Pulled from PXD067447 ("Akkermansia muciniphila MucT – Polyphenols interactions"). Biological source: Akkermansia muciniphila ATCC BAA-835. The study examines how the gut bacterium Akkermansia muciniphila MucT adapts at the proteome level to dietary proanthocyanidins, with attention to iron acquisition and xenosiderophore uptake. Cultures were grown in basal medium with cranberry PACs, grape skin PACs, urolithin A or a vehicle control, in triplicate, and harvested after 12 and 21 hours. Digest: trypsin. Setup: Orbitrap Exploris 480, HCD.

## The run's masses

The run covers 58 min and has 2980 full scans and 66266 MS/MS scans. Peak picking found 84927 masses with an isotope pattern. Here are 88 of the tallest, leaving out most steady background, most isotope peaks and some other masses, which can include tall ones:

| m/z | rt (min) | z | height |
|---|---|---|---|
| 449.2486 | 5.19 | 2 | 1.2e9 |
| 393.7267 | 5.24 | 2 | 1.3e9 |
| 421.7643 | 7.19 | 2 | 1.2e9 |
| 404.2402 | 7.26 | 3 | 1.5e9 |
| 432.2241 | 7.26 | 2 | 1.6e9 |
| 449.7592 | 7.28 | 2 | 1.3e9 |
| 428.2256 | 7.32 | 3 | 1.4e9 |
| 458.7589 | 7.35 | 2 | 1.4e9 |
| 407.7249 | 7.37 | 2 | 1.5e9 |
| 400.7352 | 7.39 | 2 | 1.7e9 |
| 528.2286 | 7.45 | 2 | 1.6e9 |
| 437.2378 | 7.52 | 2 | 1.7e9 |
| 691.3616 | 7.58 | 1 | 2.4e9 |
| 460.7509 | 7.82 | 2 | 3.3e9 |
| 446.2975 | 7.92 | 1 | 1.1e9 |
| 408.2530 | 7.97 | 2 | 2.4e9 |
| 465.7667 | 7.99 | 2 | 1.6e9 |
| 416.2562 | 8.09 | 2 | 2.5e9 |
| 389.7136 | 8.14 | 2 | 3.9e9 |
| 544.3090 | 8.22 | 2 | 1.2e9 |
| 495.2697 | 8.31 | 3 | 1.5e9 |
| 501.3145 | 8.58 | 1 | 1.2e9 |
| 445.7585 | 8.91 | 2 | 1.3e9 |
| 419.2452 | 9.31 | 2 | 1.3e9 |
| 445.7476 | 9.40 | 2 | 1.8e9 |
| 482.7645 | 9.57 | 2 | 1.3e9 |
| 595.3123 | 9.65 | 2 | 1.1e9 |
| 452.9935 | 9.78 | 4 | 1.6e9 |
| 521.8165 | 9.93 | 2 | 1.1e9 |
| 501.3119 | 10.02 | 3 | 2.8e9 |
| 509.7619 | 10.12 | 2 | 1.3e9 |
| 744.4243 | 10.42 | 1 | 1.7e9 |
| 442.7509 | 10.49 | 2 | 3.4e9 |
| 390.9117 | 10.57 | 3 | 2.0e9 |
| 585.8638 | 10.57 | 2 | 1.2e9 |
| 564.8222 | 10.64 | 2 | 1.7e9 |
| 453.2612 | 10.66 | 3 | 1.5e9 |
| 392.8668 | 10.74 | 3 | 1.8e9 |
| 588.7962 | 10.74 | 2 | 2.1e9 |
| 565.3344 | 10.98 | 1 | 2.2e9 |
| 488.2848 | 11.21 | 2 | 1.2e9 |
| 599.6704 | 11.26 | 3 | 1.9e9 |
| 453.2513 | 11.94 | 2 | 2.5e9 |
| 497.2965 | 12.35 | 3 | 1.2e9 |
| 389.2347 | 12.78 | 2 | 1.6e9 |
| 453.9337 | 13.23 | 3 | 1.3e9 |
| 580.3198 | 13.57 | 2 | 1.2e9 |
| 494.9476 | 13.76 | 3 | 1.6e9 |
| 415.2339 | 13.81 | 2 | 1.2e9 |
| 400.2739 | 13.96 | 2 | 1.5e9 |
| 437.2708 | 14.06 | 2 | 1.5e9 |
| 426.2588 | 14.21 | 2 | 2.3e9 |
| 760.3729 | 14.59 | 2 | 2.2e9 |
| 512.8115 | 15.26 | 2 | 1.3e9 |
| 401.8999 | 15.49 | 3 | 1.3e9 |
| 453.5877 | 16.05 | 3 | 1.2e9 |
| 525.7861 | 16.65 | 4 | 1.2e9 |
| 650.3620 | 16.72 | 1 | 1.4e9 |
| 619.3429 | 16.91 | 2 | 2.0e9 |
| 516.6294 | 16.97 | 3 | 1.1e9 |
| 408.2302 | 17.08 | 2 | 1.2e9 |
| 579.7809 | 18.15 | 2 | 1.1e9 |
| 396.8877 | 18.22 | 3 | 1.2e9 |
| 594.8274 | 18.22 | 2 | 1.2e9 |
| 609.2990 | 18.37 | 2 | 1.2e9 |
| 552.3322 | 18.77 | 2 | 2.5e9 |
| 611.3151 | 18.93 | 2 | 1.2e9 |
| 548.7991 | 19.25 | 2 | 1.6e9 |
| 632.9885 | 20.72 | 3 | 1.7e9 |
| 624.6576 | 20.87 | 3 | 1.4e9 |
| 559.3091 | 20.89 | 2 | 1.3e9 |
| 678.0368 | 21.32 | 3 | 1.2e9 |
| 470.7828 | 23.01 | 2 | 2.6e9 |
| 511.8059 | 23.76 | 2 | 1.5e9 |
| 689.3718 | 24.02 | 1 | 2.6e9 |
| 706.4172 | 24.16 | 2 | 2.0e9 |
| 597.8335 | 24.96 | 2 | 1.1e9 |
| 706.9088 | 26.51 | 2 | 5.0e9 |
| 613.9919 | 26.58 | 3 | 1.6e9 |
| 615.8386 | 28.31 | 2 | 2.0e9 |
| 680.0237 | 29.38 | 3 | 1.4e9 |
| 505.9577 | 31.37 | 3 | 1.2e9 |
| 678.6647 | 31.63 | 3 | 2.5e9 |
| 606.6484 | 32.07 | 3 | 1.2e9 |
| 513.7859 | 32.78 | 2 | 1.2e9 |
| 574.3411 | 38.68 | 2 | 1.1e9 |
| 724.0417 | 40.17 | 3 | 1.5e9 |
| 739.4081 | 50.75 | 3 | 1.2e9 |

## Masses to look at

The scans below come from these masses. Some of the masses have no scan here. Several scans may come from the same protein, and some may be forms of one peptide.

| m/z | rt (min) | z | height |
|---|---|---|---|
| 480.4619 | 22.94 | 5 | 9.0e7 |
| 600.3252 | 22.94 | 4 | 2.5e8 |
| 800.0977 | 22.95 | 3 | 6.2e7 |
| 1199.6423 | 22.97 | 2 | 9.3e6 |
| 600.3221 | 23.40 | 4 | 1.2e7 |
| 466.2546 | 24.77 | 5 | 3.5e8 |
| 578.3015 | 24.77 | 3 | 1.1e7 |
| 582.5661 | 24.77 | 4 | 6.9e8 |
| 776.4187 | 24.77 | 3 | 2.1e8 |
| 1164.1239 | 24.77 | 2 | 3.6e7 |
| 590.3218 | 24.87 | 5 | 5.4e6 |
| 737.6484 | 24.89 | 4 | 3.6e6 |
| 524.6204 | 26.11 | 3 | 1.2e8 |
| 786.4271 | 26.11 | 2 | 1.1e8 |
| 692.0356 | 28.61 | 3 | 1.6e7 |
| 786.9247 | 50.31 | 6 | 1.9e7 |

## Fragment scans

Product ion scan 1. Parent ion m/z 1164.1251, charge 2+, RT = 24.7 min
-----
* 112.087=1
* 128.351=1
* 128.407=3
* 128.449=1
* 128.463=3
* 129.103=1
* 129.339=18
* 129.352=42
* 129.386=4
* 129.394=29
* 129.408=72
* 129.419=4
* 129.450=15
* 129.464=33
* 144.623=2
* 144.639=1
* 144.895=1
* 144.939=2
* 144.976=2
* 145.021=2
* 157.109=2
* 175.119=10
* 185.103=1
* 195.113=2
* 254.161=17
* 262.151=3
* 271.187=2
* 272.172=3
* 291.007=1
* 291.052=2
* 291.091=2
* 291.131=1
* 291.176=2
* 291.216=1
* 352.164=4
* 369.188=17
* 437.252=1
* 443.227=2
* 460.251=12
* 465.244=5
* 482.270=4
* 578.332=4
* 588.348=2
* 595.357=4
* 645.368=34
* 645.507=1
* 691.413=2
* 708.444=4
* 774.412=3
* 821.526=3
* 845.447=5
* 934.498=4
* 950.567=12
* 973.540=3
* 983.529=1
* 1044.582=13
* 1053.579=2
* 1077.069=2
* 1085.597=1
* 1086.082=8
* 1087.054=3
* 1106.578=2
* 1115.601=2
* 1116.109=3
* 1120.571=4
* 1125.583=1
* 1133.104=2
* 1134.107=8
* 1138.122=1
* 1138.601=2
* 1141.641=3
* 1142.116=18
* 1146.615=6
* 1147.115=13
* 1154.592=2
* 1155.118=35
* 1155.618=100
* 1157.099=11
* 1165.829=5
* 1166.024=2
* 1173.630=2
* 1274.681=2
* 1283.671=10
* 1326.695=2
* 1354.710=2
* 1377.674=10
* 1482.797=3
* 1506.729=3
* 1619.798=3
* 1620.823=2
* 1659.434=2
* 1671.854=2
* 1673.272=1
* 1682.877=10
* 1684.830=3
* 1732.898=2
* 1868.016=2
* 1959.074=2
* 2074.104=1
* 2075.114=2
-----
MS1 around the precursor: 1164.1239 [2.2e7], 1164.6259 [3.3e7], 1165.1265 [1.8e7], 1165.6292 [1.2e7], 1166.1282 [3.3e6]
Labelled peaks: immonium R-17 at 112.09, y(1)-18 at 157.11, y(1) at 175.12, b(2) at 254.16, y(2) at 262.15, b(3)-17 at 352.16, b(3) at 369.19, y(4)-17 at 443.23, y(4) at 460.25, b(4)-17 at 465.24, b(4) at 482.27, b(5)-17 at 578.33, y(5) at 588.35, b(5) at 595.36, y(6) at 645.37, b(6)-17 at 691.41, b(6) at 708.44, y(7) at 774.41, b(7) at 821.53, y(8) at 845.45, b(17)^2+ at 934.50, b(8) at 950.57, y(9) at 973.54, y(10) at 1044.58, b(9) at 1053.58, b(20)^2+ at 1077.07, y(20)-18^2+ at 1106.58, y(20)^2+ at 1115.60, y(20)^2+ iso1 at 1116.11, p-18^2+ at 1155.12, p-17^2+ at 1155.62, y(11) at 1173.63, y(12) at 1274.68, b(11) at 1283.67, b(12) at 1354.71, y(13) at 1377.67, b(13) at 1482.80, y(14) at 1506.73, y(15) at 1619.80, b(15) at 1682.88, y(16) at 1732.90, b(17) at 1868.02, y(18) at 1959.07, y(19) at 2074.10, y(19) iso1 at 2075.11
Possible sequences:
1) PRDIIILECTEAKAEGKPTSR (99%)

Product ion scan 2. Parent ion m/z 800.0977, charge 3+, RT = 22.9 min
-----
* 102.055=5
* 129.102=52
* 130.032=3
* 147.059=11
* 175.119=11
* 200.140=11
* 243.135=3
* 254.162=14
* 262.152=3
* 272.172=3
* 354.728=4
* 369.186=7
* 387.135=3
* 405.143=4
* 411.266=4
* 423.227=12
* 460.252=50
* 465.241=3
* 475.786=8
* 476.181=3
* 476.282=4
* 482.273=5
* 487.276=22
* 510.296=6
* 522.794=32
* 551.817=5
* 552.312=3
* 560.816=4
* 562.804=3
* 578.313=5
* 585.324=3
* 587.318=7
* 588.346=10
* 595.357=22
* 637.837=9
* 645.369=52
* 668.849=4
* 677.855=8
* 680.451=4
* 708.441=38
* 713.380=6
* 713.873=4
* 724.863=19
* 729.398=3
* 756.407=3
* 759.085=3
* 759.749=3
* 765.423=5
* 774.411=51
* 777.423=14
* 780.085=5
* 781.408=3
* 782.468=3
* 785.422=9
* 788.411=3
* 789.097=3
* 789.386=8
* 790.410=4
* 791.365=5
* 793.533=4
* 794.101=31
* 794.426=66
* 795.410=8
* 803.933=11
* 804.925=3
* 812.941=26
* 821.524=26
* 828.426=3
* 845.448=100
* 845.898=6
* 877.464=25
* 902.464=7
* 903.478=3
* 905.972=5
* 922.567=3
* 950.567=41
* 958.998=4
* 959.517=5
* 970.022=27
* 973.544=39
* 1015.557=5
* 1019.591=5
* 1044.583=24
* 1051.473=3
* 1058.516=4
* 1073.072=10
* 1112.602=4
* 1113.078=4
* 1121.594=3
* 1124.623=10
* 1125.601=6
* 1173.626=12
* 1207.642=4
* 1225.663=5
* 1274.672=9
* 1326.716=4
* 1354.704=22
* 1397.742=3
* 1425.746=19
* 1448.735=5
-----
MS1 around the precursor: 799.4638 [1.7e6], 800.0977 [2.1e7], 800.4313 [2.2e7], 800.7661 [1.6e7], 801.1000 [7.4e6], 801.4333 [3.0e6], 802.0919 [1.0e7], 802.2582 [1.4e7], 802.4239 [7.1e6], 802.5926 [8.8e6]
Compared with scan 1, this peptide measures about 71.04 Da heavier. Shared peaks include that scan's y(5), y(6), y(7), y(8), y(9), y(10), y(11) and y(12). Moved by the same mass, divided by the ion's charge: that scan's b(9) to 1124.62, b(11) to 1354.70, b(12) to 1425.75, b(17)^2+ to 970.02.
Labelled peaks: immonium E at 102.06, y(1) at 175.12, int. AK at 200.14, int. LE at 243.14, b(2) at 254.16, y(2) at 262.15, b(6)^2+ at 354.73, b(3) at 369.19, int. EC[Propionamide]T-18 at 387.14, int. EC[Propionamide]T at 405.14, b(7)^2+ at 411.27, y(8)^2+ at 423.23, y(4) at 460.25, b(4)-17 at 465.24, b(8)^2+ at 475.79, int. C[Propionamide]TEA at 476.18, b(4) at 482.27, y(9)^2+ at 487.28, y(10)^2+ at 522.79, y(11)-18^2+ at 578.31, y(11)^2+ at 587.32, y(5) at 588.35, b(5) at 595.36, y(12)^2+ at 637.84, y(6) at 645.37, b(11)-18^2+ at 668.85, b(11)^2+ at 677.86, a(6) at 680.45, b(6) at 708.44, b(12)^2+ at 713.38, y(13)^2+ at 724.86, y(7)-18 at 756.41, y(7) at 774.41, b(13)^2+ at 777.42, y(14)^2+ at 789.39, a(7) at 793.53, p-18^3+ at 794.10, p-17^3+ at 794.43, b(14)-18^2+ at 803.93, b(14)^2+ at 812.94, b(7) at 821.52, y(8)-17 at 828.43, y(8) at 845.45, b(15)^2+ at 877.46, y(16)^2+ at 902.46, b(16)^2+ at 905.97, b(8) at 950.57, b(17)^2+ at 970.02, y(9) at 973.54, y(18)^2+ at 1015.56, y(10) at 1044.58, y(19)^2+ at 1073.07, b(9) at 1124.62, y(11) at 1173.63, b(10)-18 at 1207.64, b(10) at 1225.66, y(12) at 1274.67, a(11) at 1326.72, b(11) at 1354.70, a(12) at 1397.74, b(12) at 1425.75
Possible sequences:
1) PRDIIILEC[Propionamide]TEAKAEGKPTSR (90%)

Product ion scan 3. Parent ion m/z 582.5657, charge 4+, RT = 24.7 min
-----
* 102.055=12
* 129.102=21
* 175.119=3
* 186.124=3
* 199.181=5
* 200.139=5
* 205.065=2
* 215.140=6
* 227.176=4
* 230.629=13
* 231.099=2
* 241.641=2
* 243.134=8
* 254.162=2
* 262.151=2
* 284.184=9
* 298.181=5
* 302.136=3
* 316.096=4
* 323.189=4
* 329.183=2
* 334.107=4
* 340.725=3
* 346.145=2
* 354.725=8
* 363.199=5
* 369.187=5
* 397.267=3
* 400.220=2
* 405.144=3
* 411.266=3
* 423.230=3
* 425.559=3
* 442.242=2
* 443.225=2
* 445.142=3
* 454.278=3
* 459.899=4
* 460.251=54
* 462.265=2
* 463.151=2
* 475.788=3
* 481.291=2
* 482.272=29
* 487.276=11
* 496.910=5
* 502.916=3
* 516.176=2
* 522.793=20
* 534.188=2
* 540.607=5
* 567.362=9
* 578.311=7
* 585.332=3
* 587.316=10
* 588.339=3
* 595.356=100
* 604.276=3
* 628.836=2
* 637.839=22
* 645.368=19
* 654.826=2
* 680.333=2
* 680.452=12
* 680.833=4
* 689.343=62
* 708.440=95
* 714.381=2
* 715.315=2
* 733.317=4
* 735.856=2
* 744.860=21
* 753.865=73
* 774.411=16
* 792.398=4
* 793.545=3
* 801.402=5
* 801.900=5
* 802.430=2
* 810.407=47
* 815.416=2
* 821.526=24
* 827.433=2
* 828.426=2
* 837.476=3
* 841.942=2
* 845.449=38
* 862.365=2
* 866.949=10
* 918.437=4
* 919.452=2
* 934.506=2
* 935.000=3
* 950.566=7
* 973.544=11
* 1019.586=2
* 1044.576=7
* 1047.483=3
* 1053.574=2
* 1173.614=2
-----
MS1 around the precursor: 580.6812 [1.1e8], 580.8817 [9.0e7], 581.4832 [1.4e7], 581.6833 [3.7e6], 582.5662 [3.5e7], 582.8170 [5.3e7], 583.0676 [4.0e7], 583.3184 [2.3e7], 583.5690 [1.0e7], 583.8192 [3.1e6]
Same neutral mass as scan 1, at another charge and at about the same time. Recurring here: scan 1's y(2), y(4), y(6), y(7), y(8), y(9), y(10) and y(11).
Labelled peaks: immonium E at 102.06, y(1) at 175.12, int. GK at 186.12, int. II-28 at 199.18, int. AK at 200.14, int. CT at 205.07, int. LE-28 at 215.14, int. II at 227.18, y(4)^2+ at 230.63, int. TE at 231.10, b(4)^2+ at 241.64, int. LE at 243.13, b(2) at 254.16, y(2) at 262.15, b(5)^2+ at 298.18, int. TEA at 302.14, int. ECT-18 at 316.10, y(6)^2+ at 323.19, int. EAK at 329.18, int. ECT at 334.11, int. LEC at 346.15, b(6)^2+ at 354.73, y(3) at 363.20, b(3) at 369.19, int. EAKA at 400.22, int. CTEA at 405.14, b(7)^2+ at 411.27, y(8)^2+ at 423.23, y(12)^3+ at 425.56, y(4)-18 at 442.24, y(4)-17 at 443.23, a(4) at 454.28, y(13)^3+ at 459.90, y(4) at 460.25, int. ECTE at 463.15, b(8)^2+ at 475.79, b(4) at 482.27, y(9)^2+ at 487.28, y(14)^3+ at 502.92, y(10)^2+ at 522.79, y(15)^3+ at 540.61, a(5) at 567.36, y(11)^2+ at 587.32, b(5) at 595.36, y(12)-18^2+ at 628.84, y(12)^2+ at 637.84, y(6) at 645.37, y(13)-18^2+ at 680.33, y(13)-17^2+ at 680.83, y(13)^2+ at 689.34, b(6) at 708.44, y(14)-18^2+ at 744.86, y(14)^2+ at 753.87, y(7) at 774.41, y(15)-18^2+ at 801.40, y(15)-17^2+ at 801.90, y(15)^2+ at 810.41, b(7) at 821.53, y(8)-18 at 827.43, y(8)-17 at 828.43, b(15)^2+ at 841.94, y(8) at 845.45, y(16)^2+ at 866.95, b(17)^2+ at 934.51, b(17)^2+ iso1 at 935.00, b(8) at 950.57, y(9) at 973.54, y(10) at 1044.58, b(9) at 1053.57, y(11) at 1173.61
Possible sequences:
1) PRDIIILECTEAKAEGKPTSR (99%)

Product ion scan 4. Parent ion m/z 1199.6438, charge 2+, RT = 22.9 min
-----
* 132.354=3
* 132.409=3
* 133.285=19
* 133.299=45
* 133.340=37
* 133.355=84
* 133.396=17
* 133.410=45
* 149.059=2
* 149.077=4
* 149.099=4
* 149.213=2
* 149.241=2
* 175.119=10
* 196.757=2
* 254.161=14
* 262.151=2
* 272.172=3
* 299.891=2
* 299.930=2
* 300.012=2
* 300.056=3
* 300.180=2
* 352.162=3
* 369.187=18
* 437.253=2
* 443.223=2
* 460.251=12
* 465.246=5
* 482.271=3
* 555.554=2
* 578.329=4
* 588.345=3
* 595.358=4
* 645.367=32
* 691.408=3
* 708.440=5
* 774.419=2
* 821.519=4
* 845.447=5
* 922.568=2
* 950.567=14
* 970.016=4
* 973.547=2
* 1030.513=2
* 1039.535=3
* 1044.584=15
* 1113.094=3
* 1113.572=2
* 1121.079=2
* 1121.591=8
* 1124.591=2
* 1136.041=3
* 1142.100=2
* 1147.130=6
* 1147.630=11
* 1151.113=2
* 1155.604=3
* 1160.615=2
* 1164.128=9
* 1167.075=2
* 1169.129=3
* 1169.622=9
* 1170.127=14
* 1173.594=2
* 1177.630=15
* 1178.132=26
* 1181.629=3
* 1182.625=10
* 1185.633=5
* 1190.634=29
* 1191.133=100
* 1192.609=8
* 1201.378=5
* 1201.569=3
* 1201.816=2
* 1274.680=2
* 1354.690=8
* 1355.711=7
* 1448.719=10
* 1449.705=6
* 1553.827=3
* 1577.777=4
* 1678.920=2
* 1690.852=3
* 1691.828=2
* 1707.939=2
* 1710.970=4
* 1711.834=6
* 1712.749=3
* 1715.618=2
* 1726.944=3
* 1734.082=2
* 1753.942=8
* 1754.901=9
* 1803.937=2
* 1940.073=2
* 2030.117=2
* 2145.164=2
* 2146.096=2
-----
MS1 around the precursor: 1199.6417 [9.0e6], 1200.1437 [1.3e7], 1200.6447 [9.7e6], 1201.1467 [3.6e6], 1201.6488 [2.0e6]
Same neutral mass as scan 2, at another charge and at about the same time. Shared peaks include scan 2's y(4), y(5), y(6), y(7), y(8), y(9), y(10) and y(12).
Labelled peaks: y(1) at 175.12, b(2) at 254.16, y(2) at 262.15, b(3)-17 at 352.16, b(3) at 369.19, y(4)-17 at 443.22, y(4) at 460.25, b(4)-17 at 465.25, b(4) at 482.27, b(5)-17 at 578.33, y(5) at 588.35, b(5) at 595.36, y(6) at 645.37, b(6)-17 at 691.41, b(6) at 708.44, y(7) at 774.42, b(7) at 821.52, y(8) at 845.45, a(8) at 922.57, b(8) at 950.57, b(17)^2+ at 970.02, y(9) at 973.55, y(10) at 1044.58, b(9) at 1124.59, y(20)-18^2+ at 1142.10, y(20)^2+ at 1151.11, y(11)-18 at 1155.60, p-18^2+ at 1190.63, p-17^2+ at 1191.13, y(12) at 1274.68, b(11) at 1354.69, y(13) at 1448.72, b(13) at 1553.83, y(14) at 1577.78, y(15) at 1690.85, b(15) at 1753.94, y(16) at 1803.94, y(18) at 2030.12, y(19) at 2145.16
Possible sequences:
1) PRDIIILEC[Propionamide]TEAKAEGKPTSR (90%)

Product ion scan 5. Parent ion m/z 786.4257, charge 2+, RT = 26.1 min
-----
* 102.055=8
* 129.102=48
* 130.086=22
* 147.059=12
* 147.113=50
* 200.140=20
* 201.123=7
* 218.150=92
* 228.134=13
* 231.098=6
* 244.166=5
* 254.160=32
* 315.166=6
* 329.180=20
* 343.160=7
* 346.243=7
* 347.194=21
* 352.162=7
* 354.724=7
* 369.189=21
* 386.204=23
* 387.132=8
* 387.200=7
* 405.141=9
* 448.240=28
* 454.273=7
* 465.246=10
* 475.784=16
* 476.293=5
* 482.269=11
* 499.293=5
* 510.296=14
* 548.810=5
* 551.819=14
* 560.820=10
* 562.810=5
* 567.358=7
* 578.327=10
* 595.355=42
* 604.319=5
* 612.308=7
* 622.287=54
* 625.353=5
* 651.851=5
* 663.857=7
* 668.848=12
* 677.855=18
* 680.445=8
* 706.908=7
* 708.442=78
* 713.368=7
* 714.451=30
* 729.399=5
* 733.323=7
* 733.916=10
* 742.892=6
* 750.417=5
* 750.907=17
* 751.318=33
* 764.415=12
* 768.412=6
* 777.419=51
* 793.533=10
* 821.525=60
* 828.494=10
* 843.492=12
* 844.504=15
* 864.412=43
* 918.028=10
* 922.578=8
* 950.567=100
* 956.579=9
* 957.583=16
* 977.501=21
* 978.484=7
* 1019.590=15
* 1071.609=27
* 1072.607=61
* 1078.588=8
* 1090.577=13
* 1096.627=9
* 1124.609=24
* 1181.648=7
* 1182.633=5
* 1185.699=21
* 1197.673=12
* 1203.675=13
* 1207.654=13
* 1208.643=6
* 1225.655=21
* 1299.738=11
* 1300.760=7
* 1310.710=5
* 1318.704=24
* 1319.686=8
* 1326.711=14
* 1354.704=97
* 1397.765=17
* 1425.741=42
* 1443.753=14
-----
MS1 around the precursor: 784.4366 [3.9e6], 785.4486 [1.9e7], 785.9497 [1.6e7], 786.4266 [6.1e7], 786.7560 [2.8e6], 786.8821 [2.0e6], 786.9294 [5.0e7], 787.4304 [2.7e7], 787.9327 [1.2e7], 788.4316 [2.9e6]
Compared with scan 2, the neutral mass is about 826.43 Da lighter. The peaks in common include scan 2's b(8), b(8)^2+, b(9), b(10), b(11), b(11)^2+, b(12) and b(12)^2+. Moved by the same mass: scan 2's y(9) to 147.11 (y(1) here), y(10) to 218.15 (y(2) here), y(11) to 347.19 (y(3) here), y(12) to 448.24 (y(4) here).
Labelled peaks: immonium E at 102.06, y(1)-18 at 129.10, y(1)-17 at 130.09, y(1) at 147.11, y(2)-18 at 200.14, y(2)-17 at 201.12, y(2) at 218.15, int. TE at 231.10, b(2) at 254.16, y(3)-18 at 329.18, y(3) at 347.19, b(3)-17 at 352.16, b(6)^2+ at 354.72, b(3) at 369.19, int. EC[Propionamide]T-18 at 387.13, int. EC[Propionamide]T at 405.14, y(4) at 448.24, b(4)-17 at 465.25, b(8)^2+ at 475.78, b(4) at 482.27, b(9)^2+ at 562.81, a(5) at 567.36, b(5)-17 at 578.33, b(5) at 595.36, y(5) at 622.29, b(11)-18^2+ at 668.85, b(11)^2+ at 677.86, a(6) at 680.45, b(6) at 708.44, b(12)^2+ at 713.37, y(6)-18 at 733.32, p-18^2+ at 777.42, a(7) at 793.53, b(7) at 821.53, y(7) at 864.41, a(8) at 922.58, b(8) at 950.57, y(8) at 977.50, y(9) at 1090.58, b(9) at 1124.61, a(10) at 1197.67, y(10) at 1203.68, b(10)-18 at 1207.65, b(10)-17 at 1208.64, b(10) at 1225.66, y(11) at 1318.70, a(11) at 1326.71, b(11) at 1354.70, b(12) at 1425.74
Possible sequences:
1) PRDIIILEC[Propionamide]TEAK (90%)

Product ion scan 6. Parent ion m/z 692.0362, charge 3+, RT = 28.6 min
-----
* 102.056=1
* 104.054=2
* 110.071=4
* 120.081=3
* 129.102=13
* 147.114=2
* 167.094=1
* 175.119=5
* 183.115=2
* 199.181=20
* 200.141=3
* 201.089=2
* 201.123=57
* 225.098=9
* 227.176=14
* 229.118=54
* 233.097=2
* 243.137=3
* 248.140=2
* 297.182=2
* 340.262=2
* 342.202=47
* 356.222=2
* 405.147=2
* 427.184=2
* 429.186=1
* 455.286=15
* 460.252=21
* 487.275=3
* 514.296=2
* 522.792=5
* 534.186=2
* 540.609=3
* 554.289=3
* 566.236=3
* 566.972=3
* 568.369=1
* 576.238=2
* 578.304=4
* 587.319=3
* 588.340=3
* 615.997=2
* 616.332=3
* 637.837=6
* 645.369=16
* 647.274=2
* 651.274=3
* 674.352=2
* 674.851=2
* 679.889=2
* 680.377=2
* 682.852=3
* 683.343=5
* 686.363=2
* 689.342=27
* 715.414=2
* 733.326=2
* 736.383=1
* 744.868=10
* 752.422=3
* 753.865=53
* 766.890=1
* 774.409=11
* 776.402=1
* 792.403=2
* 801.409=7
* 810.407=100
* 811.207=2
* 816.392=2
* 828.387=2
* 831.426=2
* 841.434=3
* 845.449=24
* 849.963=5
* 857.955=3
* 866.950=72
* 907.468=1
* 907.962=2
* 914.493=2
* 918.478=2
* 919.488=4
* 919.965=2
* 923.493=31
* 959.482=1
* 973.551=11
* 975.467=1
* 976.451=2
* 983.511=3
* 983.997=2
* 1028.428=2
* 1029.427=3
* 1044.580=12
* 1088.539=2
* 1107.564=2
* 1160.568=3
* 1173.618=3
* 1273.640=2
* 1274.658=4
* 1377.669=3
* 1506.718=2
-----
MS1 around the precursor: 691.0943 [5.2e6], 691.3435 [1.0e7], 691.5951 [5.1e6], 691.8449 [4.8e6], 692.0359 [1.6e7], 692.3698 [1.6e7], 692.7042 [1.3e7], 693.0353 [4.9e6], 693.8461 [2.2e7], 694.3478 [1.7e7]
Relative to scan 3, the neutral mass is about 253.15 Da lighter. Recurring here: that scan's y(10)^2+, y(11), y(11)^2+, y(12)^2+, y(13)^2+, y(14)^2+, y(15)^2+ and y(16)^2+. Moved by the same mass: scan 3's b(4) to 229.12 (b(2) here), b(5) to 342.20 (b(3) here), b(6) to 455.29 (b(4) here), b(7) to 568.37 (b(5) here).
Labelled peaks: immonium E at 102.06, y(1) at 175.12, int. II-28 at 199.18, int. AK at 200.14, int. EA at 201.09, a(2) at 201.12, int. II at 227.18, b(2) at 229.12, int. III at 340.26, b(3) at 342.20, int. CTEA at 405.15, b(4) at 455.29, y(4) at 460.25, y(9)^2+ at 487.28, y(10)^2+ at 522.79, b(5) at 568.37, y(11)-18^2+ at 578.30, y(11)^2+ at 587.32, y(5) at 588.34, y(17)^3+ at 616.00, y(17)^3+ iso1 at 616.33, y(12)^2+ at 637.84, y(6) at 645.37, p-17^3+ at 686.36, y(13)^2+ at 689.34, y(14)-18^2+ at 744.87, y(14)^2+ at 753.87, y(7) at 774.41, y(15)-18^2+ at 801.41, y(15)^2+ at 810.41, y(8) at 845.45, y(16)^2+ at 866.95, y(17)-18^2+ at 914.49, y(17)^2+ at 923.49, y(9) at 973.55, y(10) at 1044.58, y(11) at 1173.62, y(12) at 1274.66, y(13) at 1377.67, y(14) at 1506.72
Possible sequences:
1) DIIILECTEAKAEGKPTSR (99%)

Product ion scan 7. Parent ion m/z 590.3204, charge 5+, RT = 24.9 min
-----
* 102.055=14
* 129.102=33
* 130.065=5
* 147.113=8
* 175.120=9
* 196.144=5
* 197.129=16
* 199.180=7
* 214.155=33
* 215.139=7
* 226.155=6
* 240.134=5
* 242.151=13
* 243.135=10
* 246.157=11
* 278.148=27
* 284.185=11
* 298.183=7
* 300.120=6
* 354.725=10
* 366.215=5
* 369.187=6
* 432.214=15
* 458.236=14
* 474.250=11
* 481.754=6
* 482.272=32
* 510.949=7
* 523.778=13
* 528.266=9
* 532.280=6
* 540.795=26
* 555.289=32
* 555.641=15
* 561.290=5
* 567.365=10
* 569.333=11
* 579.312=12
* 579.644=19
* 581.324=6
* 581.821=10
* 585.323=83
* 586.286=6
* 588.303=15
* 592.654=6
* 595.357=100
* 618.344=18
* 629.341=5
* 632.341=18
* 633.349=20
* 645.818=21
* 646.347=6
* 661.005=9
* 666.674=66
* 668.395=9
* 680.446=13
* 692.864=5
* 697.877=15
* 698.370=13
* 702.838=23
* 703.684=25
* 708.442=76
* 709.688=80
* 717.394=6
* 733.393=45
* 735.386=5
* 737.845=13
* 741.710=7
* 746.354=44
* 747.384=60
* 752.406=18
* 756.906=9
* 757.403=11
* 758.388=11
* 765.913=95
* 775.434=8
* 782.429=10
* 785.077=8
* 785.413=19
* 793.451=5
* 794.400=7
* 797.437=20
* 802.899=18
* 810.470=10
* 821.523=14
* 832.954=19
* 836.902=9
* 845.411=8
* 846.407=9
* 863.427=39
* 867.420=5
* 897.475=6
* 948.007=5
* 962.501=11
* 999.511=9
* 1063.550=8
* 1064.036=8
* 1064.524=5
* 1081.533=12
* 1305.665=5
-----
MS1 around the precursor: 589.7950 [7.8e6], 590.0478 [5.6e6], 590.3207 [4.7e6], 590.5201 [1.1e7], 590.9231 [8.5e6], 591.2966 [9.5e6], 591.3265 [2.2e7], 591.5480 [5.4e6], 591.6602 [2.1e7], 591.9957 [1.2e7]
Compared with scan 1, the neutral mass is about 620.33 Da heavier. Shared peaks include scan 1's b(3), b(4), b(5), b(6), b(7) and y(1).
Labelled peaks: immonium E at 102.06, y(1) at 175.12, b(5)^2+ at 298.18, b(6)^2+ at 354.73, b(3) at 369.19, b(4) at 482.27, y(9)-17^2+ at 532.28, y(9)^2+ at 540.80, y(15)^3+ at 555.64, a(5) at 567.37, b(5) at 595.36, y(17)^3+ at 632.34, y(11)^2+ at 633.35, y(18)^3+ at 666.67, a(6) at 680.45, y(12)^2+ at 697.88, b(6) at 708.44, y(19)^3+ at 709.69, y(13)^2+ at 733.39, y(20)^3+ at 747.38, y(21)^3+ at 785.08, y(21)^3+ iso1 at 785.41, y(14)^2+ at 797.44, b(7) at 821.52, y(15)^2+ at 832.95, y(16)^2+ at 897.48, y(17)^2+ at 948.01, y(18)^2+ at 999.51, y(9)-17 at 1063.55, y(19)^2+ at 1064.04
Possible sequences:
1) PRDIIILECTEAKAEGKPTSRYVTTR (99%)

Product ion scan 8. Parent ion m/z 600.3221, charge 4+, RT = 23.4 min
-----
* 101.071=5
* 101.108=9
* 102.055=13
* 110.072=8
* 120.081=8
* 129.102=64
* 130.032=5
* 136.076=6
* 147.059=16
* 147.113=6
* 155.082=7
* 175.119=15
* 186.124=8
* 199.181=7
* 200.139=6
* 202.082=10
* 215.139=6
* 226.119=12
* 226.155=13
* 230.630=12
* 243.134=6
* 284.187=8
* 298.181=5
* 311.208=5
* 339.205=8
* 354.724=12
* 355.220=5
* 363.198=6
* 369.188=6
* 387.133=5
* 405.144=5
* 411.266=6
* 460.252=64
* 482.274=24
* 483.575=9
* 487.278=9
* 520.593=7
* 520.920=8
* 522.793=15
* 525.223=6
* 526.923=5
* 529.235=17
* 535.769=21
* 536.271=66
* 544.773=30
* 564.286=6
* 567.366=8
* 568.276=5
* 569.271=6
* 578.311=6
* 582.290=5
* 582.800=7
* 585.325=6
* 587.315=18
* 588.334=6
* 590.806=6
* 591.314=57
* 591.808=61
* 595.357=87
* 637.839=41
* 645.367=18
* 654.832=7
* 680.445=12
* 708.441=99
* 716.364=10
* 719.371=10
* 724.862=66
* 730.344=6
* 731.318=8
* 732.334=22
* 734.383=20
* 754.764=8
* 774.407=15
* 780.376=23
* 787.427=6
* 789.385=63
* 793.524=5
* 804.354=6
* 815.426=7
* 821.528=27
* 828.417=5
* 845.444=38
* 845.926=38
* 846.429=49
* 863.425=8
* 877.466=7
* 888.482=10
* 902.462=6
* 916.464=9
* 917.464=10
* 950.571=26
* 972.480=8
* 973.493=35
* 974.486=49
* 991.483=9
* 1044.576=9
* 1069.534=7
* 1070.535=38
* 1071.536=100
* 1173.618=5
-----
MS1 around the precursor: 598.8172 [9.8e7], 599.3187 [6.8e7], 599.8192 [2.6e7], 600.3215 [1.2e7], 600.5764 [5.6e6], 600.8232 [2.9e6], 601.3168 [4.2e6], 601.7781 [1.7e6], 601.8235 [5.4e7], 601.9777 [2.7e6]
The same neutral mass as scan 2, at another charge. Recurring here: that scan's y(10), y(10)^2+, y(11), y(11)^2+, y(12)^2+, y(13)^2+, y(14)^2+ and y(16)^2+.
Labelled peaks: immonium K at 101.11, immonium E at 102.06, y(1) at 175.12, int. GK at 186.12, int. AK at 200.14, int. LE-28 at 215.14, int. KP at 226.16, y(4)^2+ at 230.63, int. LE at 243.13, b(5)^2+ at 298.18, b(6)^2+ at 354.72, y(3) at 363.20, b(3) at 369.19, int. EC[Propionamide]T-18 at 387.13, int. EC[Propionamide]T at 405.14, b(7)^2+ at 411.27, y(4) at 460.25, b(4) at 482.27, y(13)^3+ at 483.58, y(9)^2+ at 487.28, y(10)^2+ at 522.79, y(15)^3+ at 564.29, a(5) at 567.37, y(11)-18^2+ at 578.31, y(11)^2+ at 587.32, b(5) at 595.36, y(12)^2+ at 637.84, y(6) at 645.37, a(6) at 680.45, b(6) at 708.44, y(13)^2+ at 724.86, y(7) at 774.41, y(14)-18^2+ at 780.38, y(14)^2+ at 789.39, a(7) at 793.52, b(7) at 821.53, y(8)-17 at 828.42, y(8) at 845.44, y(15)^2+ at 845.93, y(15)^2+ iso1 at 846.43, b(15)^2+ at 877.47, y(16)^2+ at 902.46, b(8) at 950.57, y(10) at 1044.58, y(11) at 1173.62
Possible sequences:
1) PRDIIILEC[Propionamide]TEAKAEGKPTSR (90%)

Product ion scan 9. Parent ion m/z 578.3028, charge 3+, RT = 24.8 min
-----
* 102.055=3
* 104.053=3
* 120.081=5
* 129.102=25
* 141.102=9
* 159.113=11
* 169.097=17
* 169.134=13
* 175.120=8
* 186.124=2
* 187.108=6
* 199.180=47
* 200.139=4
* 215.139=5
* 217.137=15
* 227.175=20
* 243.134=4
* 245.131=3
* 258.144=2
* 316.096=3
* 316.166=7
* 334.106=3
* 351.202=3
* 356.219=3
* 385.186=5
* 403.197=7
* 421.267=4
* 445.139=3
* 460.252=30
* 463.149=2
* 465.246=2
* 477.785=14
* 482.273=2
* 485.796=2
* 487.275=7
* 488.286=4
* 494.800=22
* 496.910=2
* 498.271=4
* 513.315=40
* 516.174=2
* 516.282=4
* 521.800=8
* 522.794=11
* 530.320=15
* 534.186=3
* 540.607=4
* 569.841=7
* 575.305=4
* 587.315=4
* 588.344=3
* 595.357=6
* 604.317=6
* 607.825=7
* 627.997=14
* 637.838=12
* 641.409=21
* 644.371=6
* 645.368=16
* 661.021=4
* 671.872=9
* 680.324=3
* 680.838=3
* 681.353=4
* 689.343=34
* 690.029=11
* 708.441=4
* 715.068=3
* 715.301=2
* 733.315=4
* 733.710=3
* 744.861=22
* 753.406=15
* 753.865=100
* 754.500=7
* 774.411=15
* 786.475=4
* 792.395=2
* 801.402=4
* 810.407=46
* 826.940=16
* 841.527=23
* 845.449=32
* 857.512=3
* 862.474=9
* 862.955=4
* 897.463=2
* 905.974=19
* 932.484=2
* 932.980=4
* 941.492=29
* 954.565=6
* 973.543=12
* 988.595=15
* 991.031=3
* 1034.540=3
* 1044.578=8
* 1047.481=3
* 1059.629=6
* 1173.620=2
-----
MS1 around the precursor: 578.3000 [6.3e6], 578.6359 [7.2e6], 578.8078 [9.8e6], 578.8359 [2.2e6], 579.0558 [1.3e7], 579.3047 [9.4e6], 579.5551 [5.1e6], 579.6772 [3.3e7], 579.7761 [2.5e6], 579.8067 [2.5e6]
Compared with scan 6, this peptide measures about 341.20 Da lighter. The peaks in common include scan 6's y(10), y(10)^2+, y(11), y(11)^2+, y(12)^2+, y(13)^2+, y(14)^2+ and y(15)^2+. Moved by the same mass: that scan's b(5) to 227.18 (b(2) here).
Labelled peaks: immonium E at 102.06, y(1) at 175.12, int. GK at 186.12, a(2) at 199.18, int. AK at 200.14, int. LE-28 at 215.14, b(2) at 227.18, int. LE at 243.13, int. ECT-18 at 316.10, int. ECT at 334.11, b(3) at 356.22, y(4) at 460.25, int. ECTE at 463.15, y(9)^2+ at 487.28, y(10)^2+ at 522.79, y(15)^3+ at 540.61, y(11)^2+ at 587.32, y(5) at 588.34, y(12)^2+ at 637.84, y(6) at 645.37, y(13)^2+ at 689.34, y(14)-18^2+ at 744.86, y(14)^2+ at 753.87, y(7) at 774.41, y(15)-18^2+ at 801.40, y(15)^2+ at 810.41, y(8) at 845.45, y(9) at 973.54, y(10) at 1044.58, y(11) at 1173.62
Possible sequences:
1) ILECTEAKAEGKPTSR (99%)

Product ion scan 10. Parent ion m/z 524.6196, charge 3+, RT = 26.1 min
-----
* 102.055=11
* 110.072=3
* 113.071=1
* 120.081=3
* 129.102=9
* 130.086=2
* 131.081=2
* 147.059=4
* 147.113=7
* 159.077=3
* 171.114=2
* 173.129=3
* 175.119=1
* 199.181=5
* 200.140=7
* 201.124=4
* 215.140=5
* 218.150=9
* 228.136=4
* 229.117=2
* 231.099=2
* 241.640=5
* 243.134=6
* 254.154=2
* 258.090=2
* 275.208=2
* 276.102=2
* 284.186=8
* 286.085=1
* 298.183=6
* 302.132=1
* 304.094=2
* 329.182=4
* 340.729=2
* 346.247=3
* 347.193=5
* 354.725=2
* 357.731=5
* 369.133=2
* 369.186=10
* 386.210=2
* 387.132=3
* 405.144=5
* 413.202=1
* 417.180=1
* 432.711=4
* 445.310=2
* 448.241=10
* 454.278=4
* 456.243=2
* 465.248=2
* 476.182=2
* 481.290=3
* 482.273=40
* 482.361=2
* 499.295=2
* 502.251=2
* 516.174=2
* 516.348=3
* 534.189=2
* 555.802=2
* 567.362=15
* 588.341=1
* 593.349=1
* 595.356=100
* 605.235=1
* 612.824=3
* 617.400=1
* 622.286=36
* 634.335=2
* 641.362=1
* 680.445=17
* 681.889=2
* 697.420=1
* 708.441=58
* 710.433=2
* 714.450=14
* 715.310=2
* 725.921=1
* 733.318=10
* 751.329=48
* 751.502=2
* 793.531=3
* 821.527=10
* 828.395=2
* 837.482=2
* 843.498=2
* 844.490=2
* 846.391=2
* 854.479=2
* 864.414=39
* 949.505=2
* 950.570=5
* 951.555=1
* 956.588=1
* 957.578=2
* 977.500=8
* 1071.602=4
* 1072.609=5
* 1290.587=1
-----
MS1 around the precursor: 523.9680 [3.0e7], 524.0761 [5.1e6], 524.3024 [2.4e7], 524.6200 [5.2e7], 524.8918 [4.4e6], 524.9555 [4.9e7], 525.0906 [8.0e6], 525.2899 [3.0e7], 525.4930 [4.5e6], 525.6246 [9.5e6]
Same neutral mass as scan 5, at another charge and at about the same time. The peaks in common include scan 5's b(8), y(1), y(2), y(3), y(4), y(5), y(7) and y(8).
Labelled peaks: immonium E at 102.06, y(1)-18 at 129.10, y(1)-17 at 130.09, y(1) at 147.11, y(2)-18 at 200.14, y(2)-17 at 201.12, int. LE-28 at 215.14, y(2) at 218.15, int. DI at 229.12, int. TE at 231.10, b(4)^2+ at 241.64, int. LE at 243.13, int. C[Propionamide]T-18 at 258.09, int. C[Propionamide]T at 276.10, int. EC[Propionamide]-18 at 286.09, b(5)^2+ at 298.18, int. EC[Propionamide] at 304.09, y(3)-18 at 329.18, y(3) at 347.19, b(6)^2+ at 354.73, b(3) at 369.19, int. EC[Propionamide]T-18 at 387.13, int. EC[Propionamide]T at 405.14, int. LEC[Propionamide] at 417.18, y(7)^2+ at 432.71, y(4) at 448.24, a(4) at 454.28, b(4)-17 at 465.25, int. C[Propionamide]TEA at 476.18, b(4) at 482.27, int. EC[Propionamide]TE at 534.19, a(5) at 567.36, b(5) at 595.36, y(5) at 622.29, a(6) at 680.45, b(6) at 708.44, y(6)-18 at 733.32, y(6) at 751.33, a(7) at 793.53, b(7) at 821.53, y(7) at 864.41, b(8) at 950.57, y(8) at 977.50
Possible sequences:
1) PRDIIILEC[Propionamide]TEAK (90%)

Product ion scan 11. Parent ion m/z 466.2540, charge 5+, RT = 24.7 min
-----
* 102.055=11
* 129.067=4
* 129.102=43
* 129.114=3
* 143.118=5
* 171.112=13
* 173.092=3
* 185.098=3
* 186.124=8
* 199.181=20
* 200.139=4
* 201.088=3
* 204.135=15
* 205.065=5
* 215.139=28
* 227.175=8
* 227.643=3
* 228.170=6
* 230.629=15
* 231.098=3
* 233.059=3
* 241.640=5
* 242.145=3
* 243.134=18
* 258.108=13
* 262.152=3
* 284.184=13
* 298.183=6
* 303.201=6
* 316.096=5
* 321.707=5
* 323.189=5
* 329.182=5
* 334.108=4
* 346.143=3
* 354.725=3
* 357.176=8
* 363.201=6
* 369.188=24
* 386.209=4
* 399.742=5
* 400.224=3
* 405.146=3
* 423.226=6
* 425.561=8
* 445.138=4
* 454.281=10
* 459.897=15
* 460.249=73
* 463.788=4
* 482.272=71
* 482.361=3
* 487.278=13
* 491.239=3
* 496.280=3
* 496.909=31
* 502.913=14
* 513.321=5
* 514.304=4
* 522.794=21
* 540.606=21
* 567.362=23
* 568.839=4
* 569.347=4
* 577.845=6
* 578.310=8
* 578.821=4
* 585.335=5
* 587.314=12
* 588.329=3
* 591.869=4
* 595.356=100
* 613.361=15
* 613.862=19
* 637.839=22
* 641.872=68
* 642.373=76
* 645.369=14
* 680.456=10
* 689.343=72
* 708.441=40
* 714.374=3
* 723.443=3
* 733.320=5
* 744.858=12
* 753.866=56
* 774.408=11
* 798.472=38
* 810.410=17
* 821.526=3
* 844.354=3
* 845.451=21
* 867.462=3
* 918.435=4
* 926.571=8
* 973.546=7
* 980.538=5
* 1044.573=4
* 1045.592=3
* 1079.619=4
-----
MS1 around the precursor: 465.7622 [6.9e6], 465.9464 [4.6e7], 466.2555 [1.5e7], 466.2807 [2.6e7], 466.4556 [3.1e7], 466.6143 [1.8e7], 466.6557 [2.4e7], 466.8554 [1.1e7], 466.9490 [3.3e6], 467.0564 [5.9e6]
The same neutral mass as scan 3, in a different charge state and at about the same time. Shared peaks include scan 3's y(12)^2+, y(12)^3+, y(13)^2+, y(13)^3+, y(14)^2+, y(14)^3+, y(15)^2+ and y(15)^3+.
Labelled peaks: immonium E at 102.06, immonium R at 129.11, int. EA-28 at 173.09, b(3)^2+ at 185.10, int. GK at 186.12, int. II-28 at 199.18, int. AK at 200.14, int. EA at 201.09, int. CT at 205.07, int. LE-28 at 215.14, int. II at 227.18, y(4)^2+ at 230.63, int. TE at 231.10, int. EC at 233.06, b(4)^2+ at 241.64, int. LE at 243.13, int. AEG at 258.11, y(2) at 262.15, b(5)^2+ at 298.18, int. ECT-18 at 316.10, y(6)^2+ at 323.19, int. EAK at 329.18, int. ECT at 334.11, int. LEC at 346.14, b(6)^2+ at 354.73, y(3) at 363.20, b(3) at 369.19, int. CTEA at 405.15, y(8)^2+ at 423.23, y(12)^3+ at 425.56, a(4) at 454.28, y(13)^3+ at 459.90, y(4) at 460.25, b(4) at 482.27, y(9)^2+ at 487.28, y(14)^3+ at 502.91, y(10)^2+ at 522.79, y(15)^3+ at 540.61, a(5) at 567.36, y(16)^3+ at 578.31, y(11)^2+ at 587.31, b(5) at 595.36, y(12)^2+ at 637.84, y(6) at 645.37, y(13)^2+ at 689.34, b(6) at 708.44, y(14)-18^2+ at 744.86, y(14)^2+ at 753.87, y(7) at 774.41, y(15)^2+ at 810.41, b(7) at 821.53, y(8) at 845.45, y(9) at 973.55, y(10) at 1044.57
Possible sequences:
1) PRDIIILECTEAKAEGKPTSR (99%)
Another precursor seems to contribute: IGAEVKPGDILVGK/3 at m/z 465.95, with b(2) at 171.11, y(2) at 204.14, y(3) at 303.20, y(8) at 798.47, b(9) at 867.46, y(9) at 926.57, b(10) at 980.54

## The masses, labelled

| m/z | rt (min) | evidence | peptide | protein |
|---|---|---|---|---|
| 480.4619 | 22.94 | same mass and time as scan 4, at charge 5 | PRDIIILEC[Propionamide]TEAKAEGKPTSR | rpmG |
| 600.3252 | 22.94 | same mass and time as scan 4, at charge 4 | PRDIIILEC[Propionamide]TEAKAEGKPTSR | rpmG |
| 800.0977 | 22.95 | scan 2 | PRDIIILEC[Propionamide]TEAKAEGKPTSR | rpmG |
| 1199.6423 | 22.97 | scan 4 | PRDIIILEC[Propionamide]TEAKAEGKPTSR | rpmG |
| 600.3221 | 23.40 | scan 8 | PRDIIILEC[Propionamide]TEAKAEGKPTSR | rpmG |
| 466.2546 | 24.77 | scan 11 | PRDIIILECTEAKAEGKPTSR | rpmG |
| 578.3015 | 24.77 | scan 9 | ILECTEAKAEGKPTSR | rpmG |
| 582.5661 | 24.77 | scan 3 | PRDIIILECTEAKAEGKPTSR | rpmG |
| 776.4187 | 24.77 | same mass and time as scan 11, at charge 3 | PRDIIILECTEAKAEGKPTSR | rpmG |
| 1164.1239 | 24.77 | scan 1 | PRDIIILECTEAKAEGKPTSR | rpmG |
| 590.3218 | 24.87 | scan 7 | PRDIIILECTEAKAEGKPTSRYVTTR | rpmG |
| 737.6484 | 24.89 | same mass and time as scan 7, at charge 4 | PRDIIILECTEAKAEGKPTSRYVTTR | rpmG |
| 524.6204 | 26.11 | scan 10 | PRDIIILEC[Propionamide]TEAK | rpmG |
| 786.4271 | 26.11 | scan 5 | PRDIIILEC[Propionamide]TEAK | rpmG |
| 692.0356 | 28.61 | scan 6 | DIIILECTEAKAEGKPTSR | rpmG |
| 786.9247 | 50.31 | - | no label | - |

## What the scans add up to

- Scans 1, 2, 3, 4, 5, 6, 7, 8, 9, 10 and 11: 5 peptides of Large ribosomal subunit protein bL33 (rpmG, B2ULP6). These scans cover residues 2-27 of its 57 residues.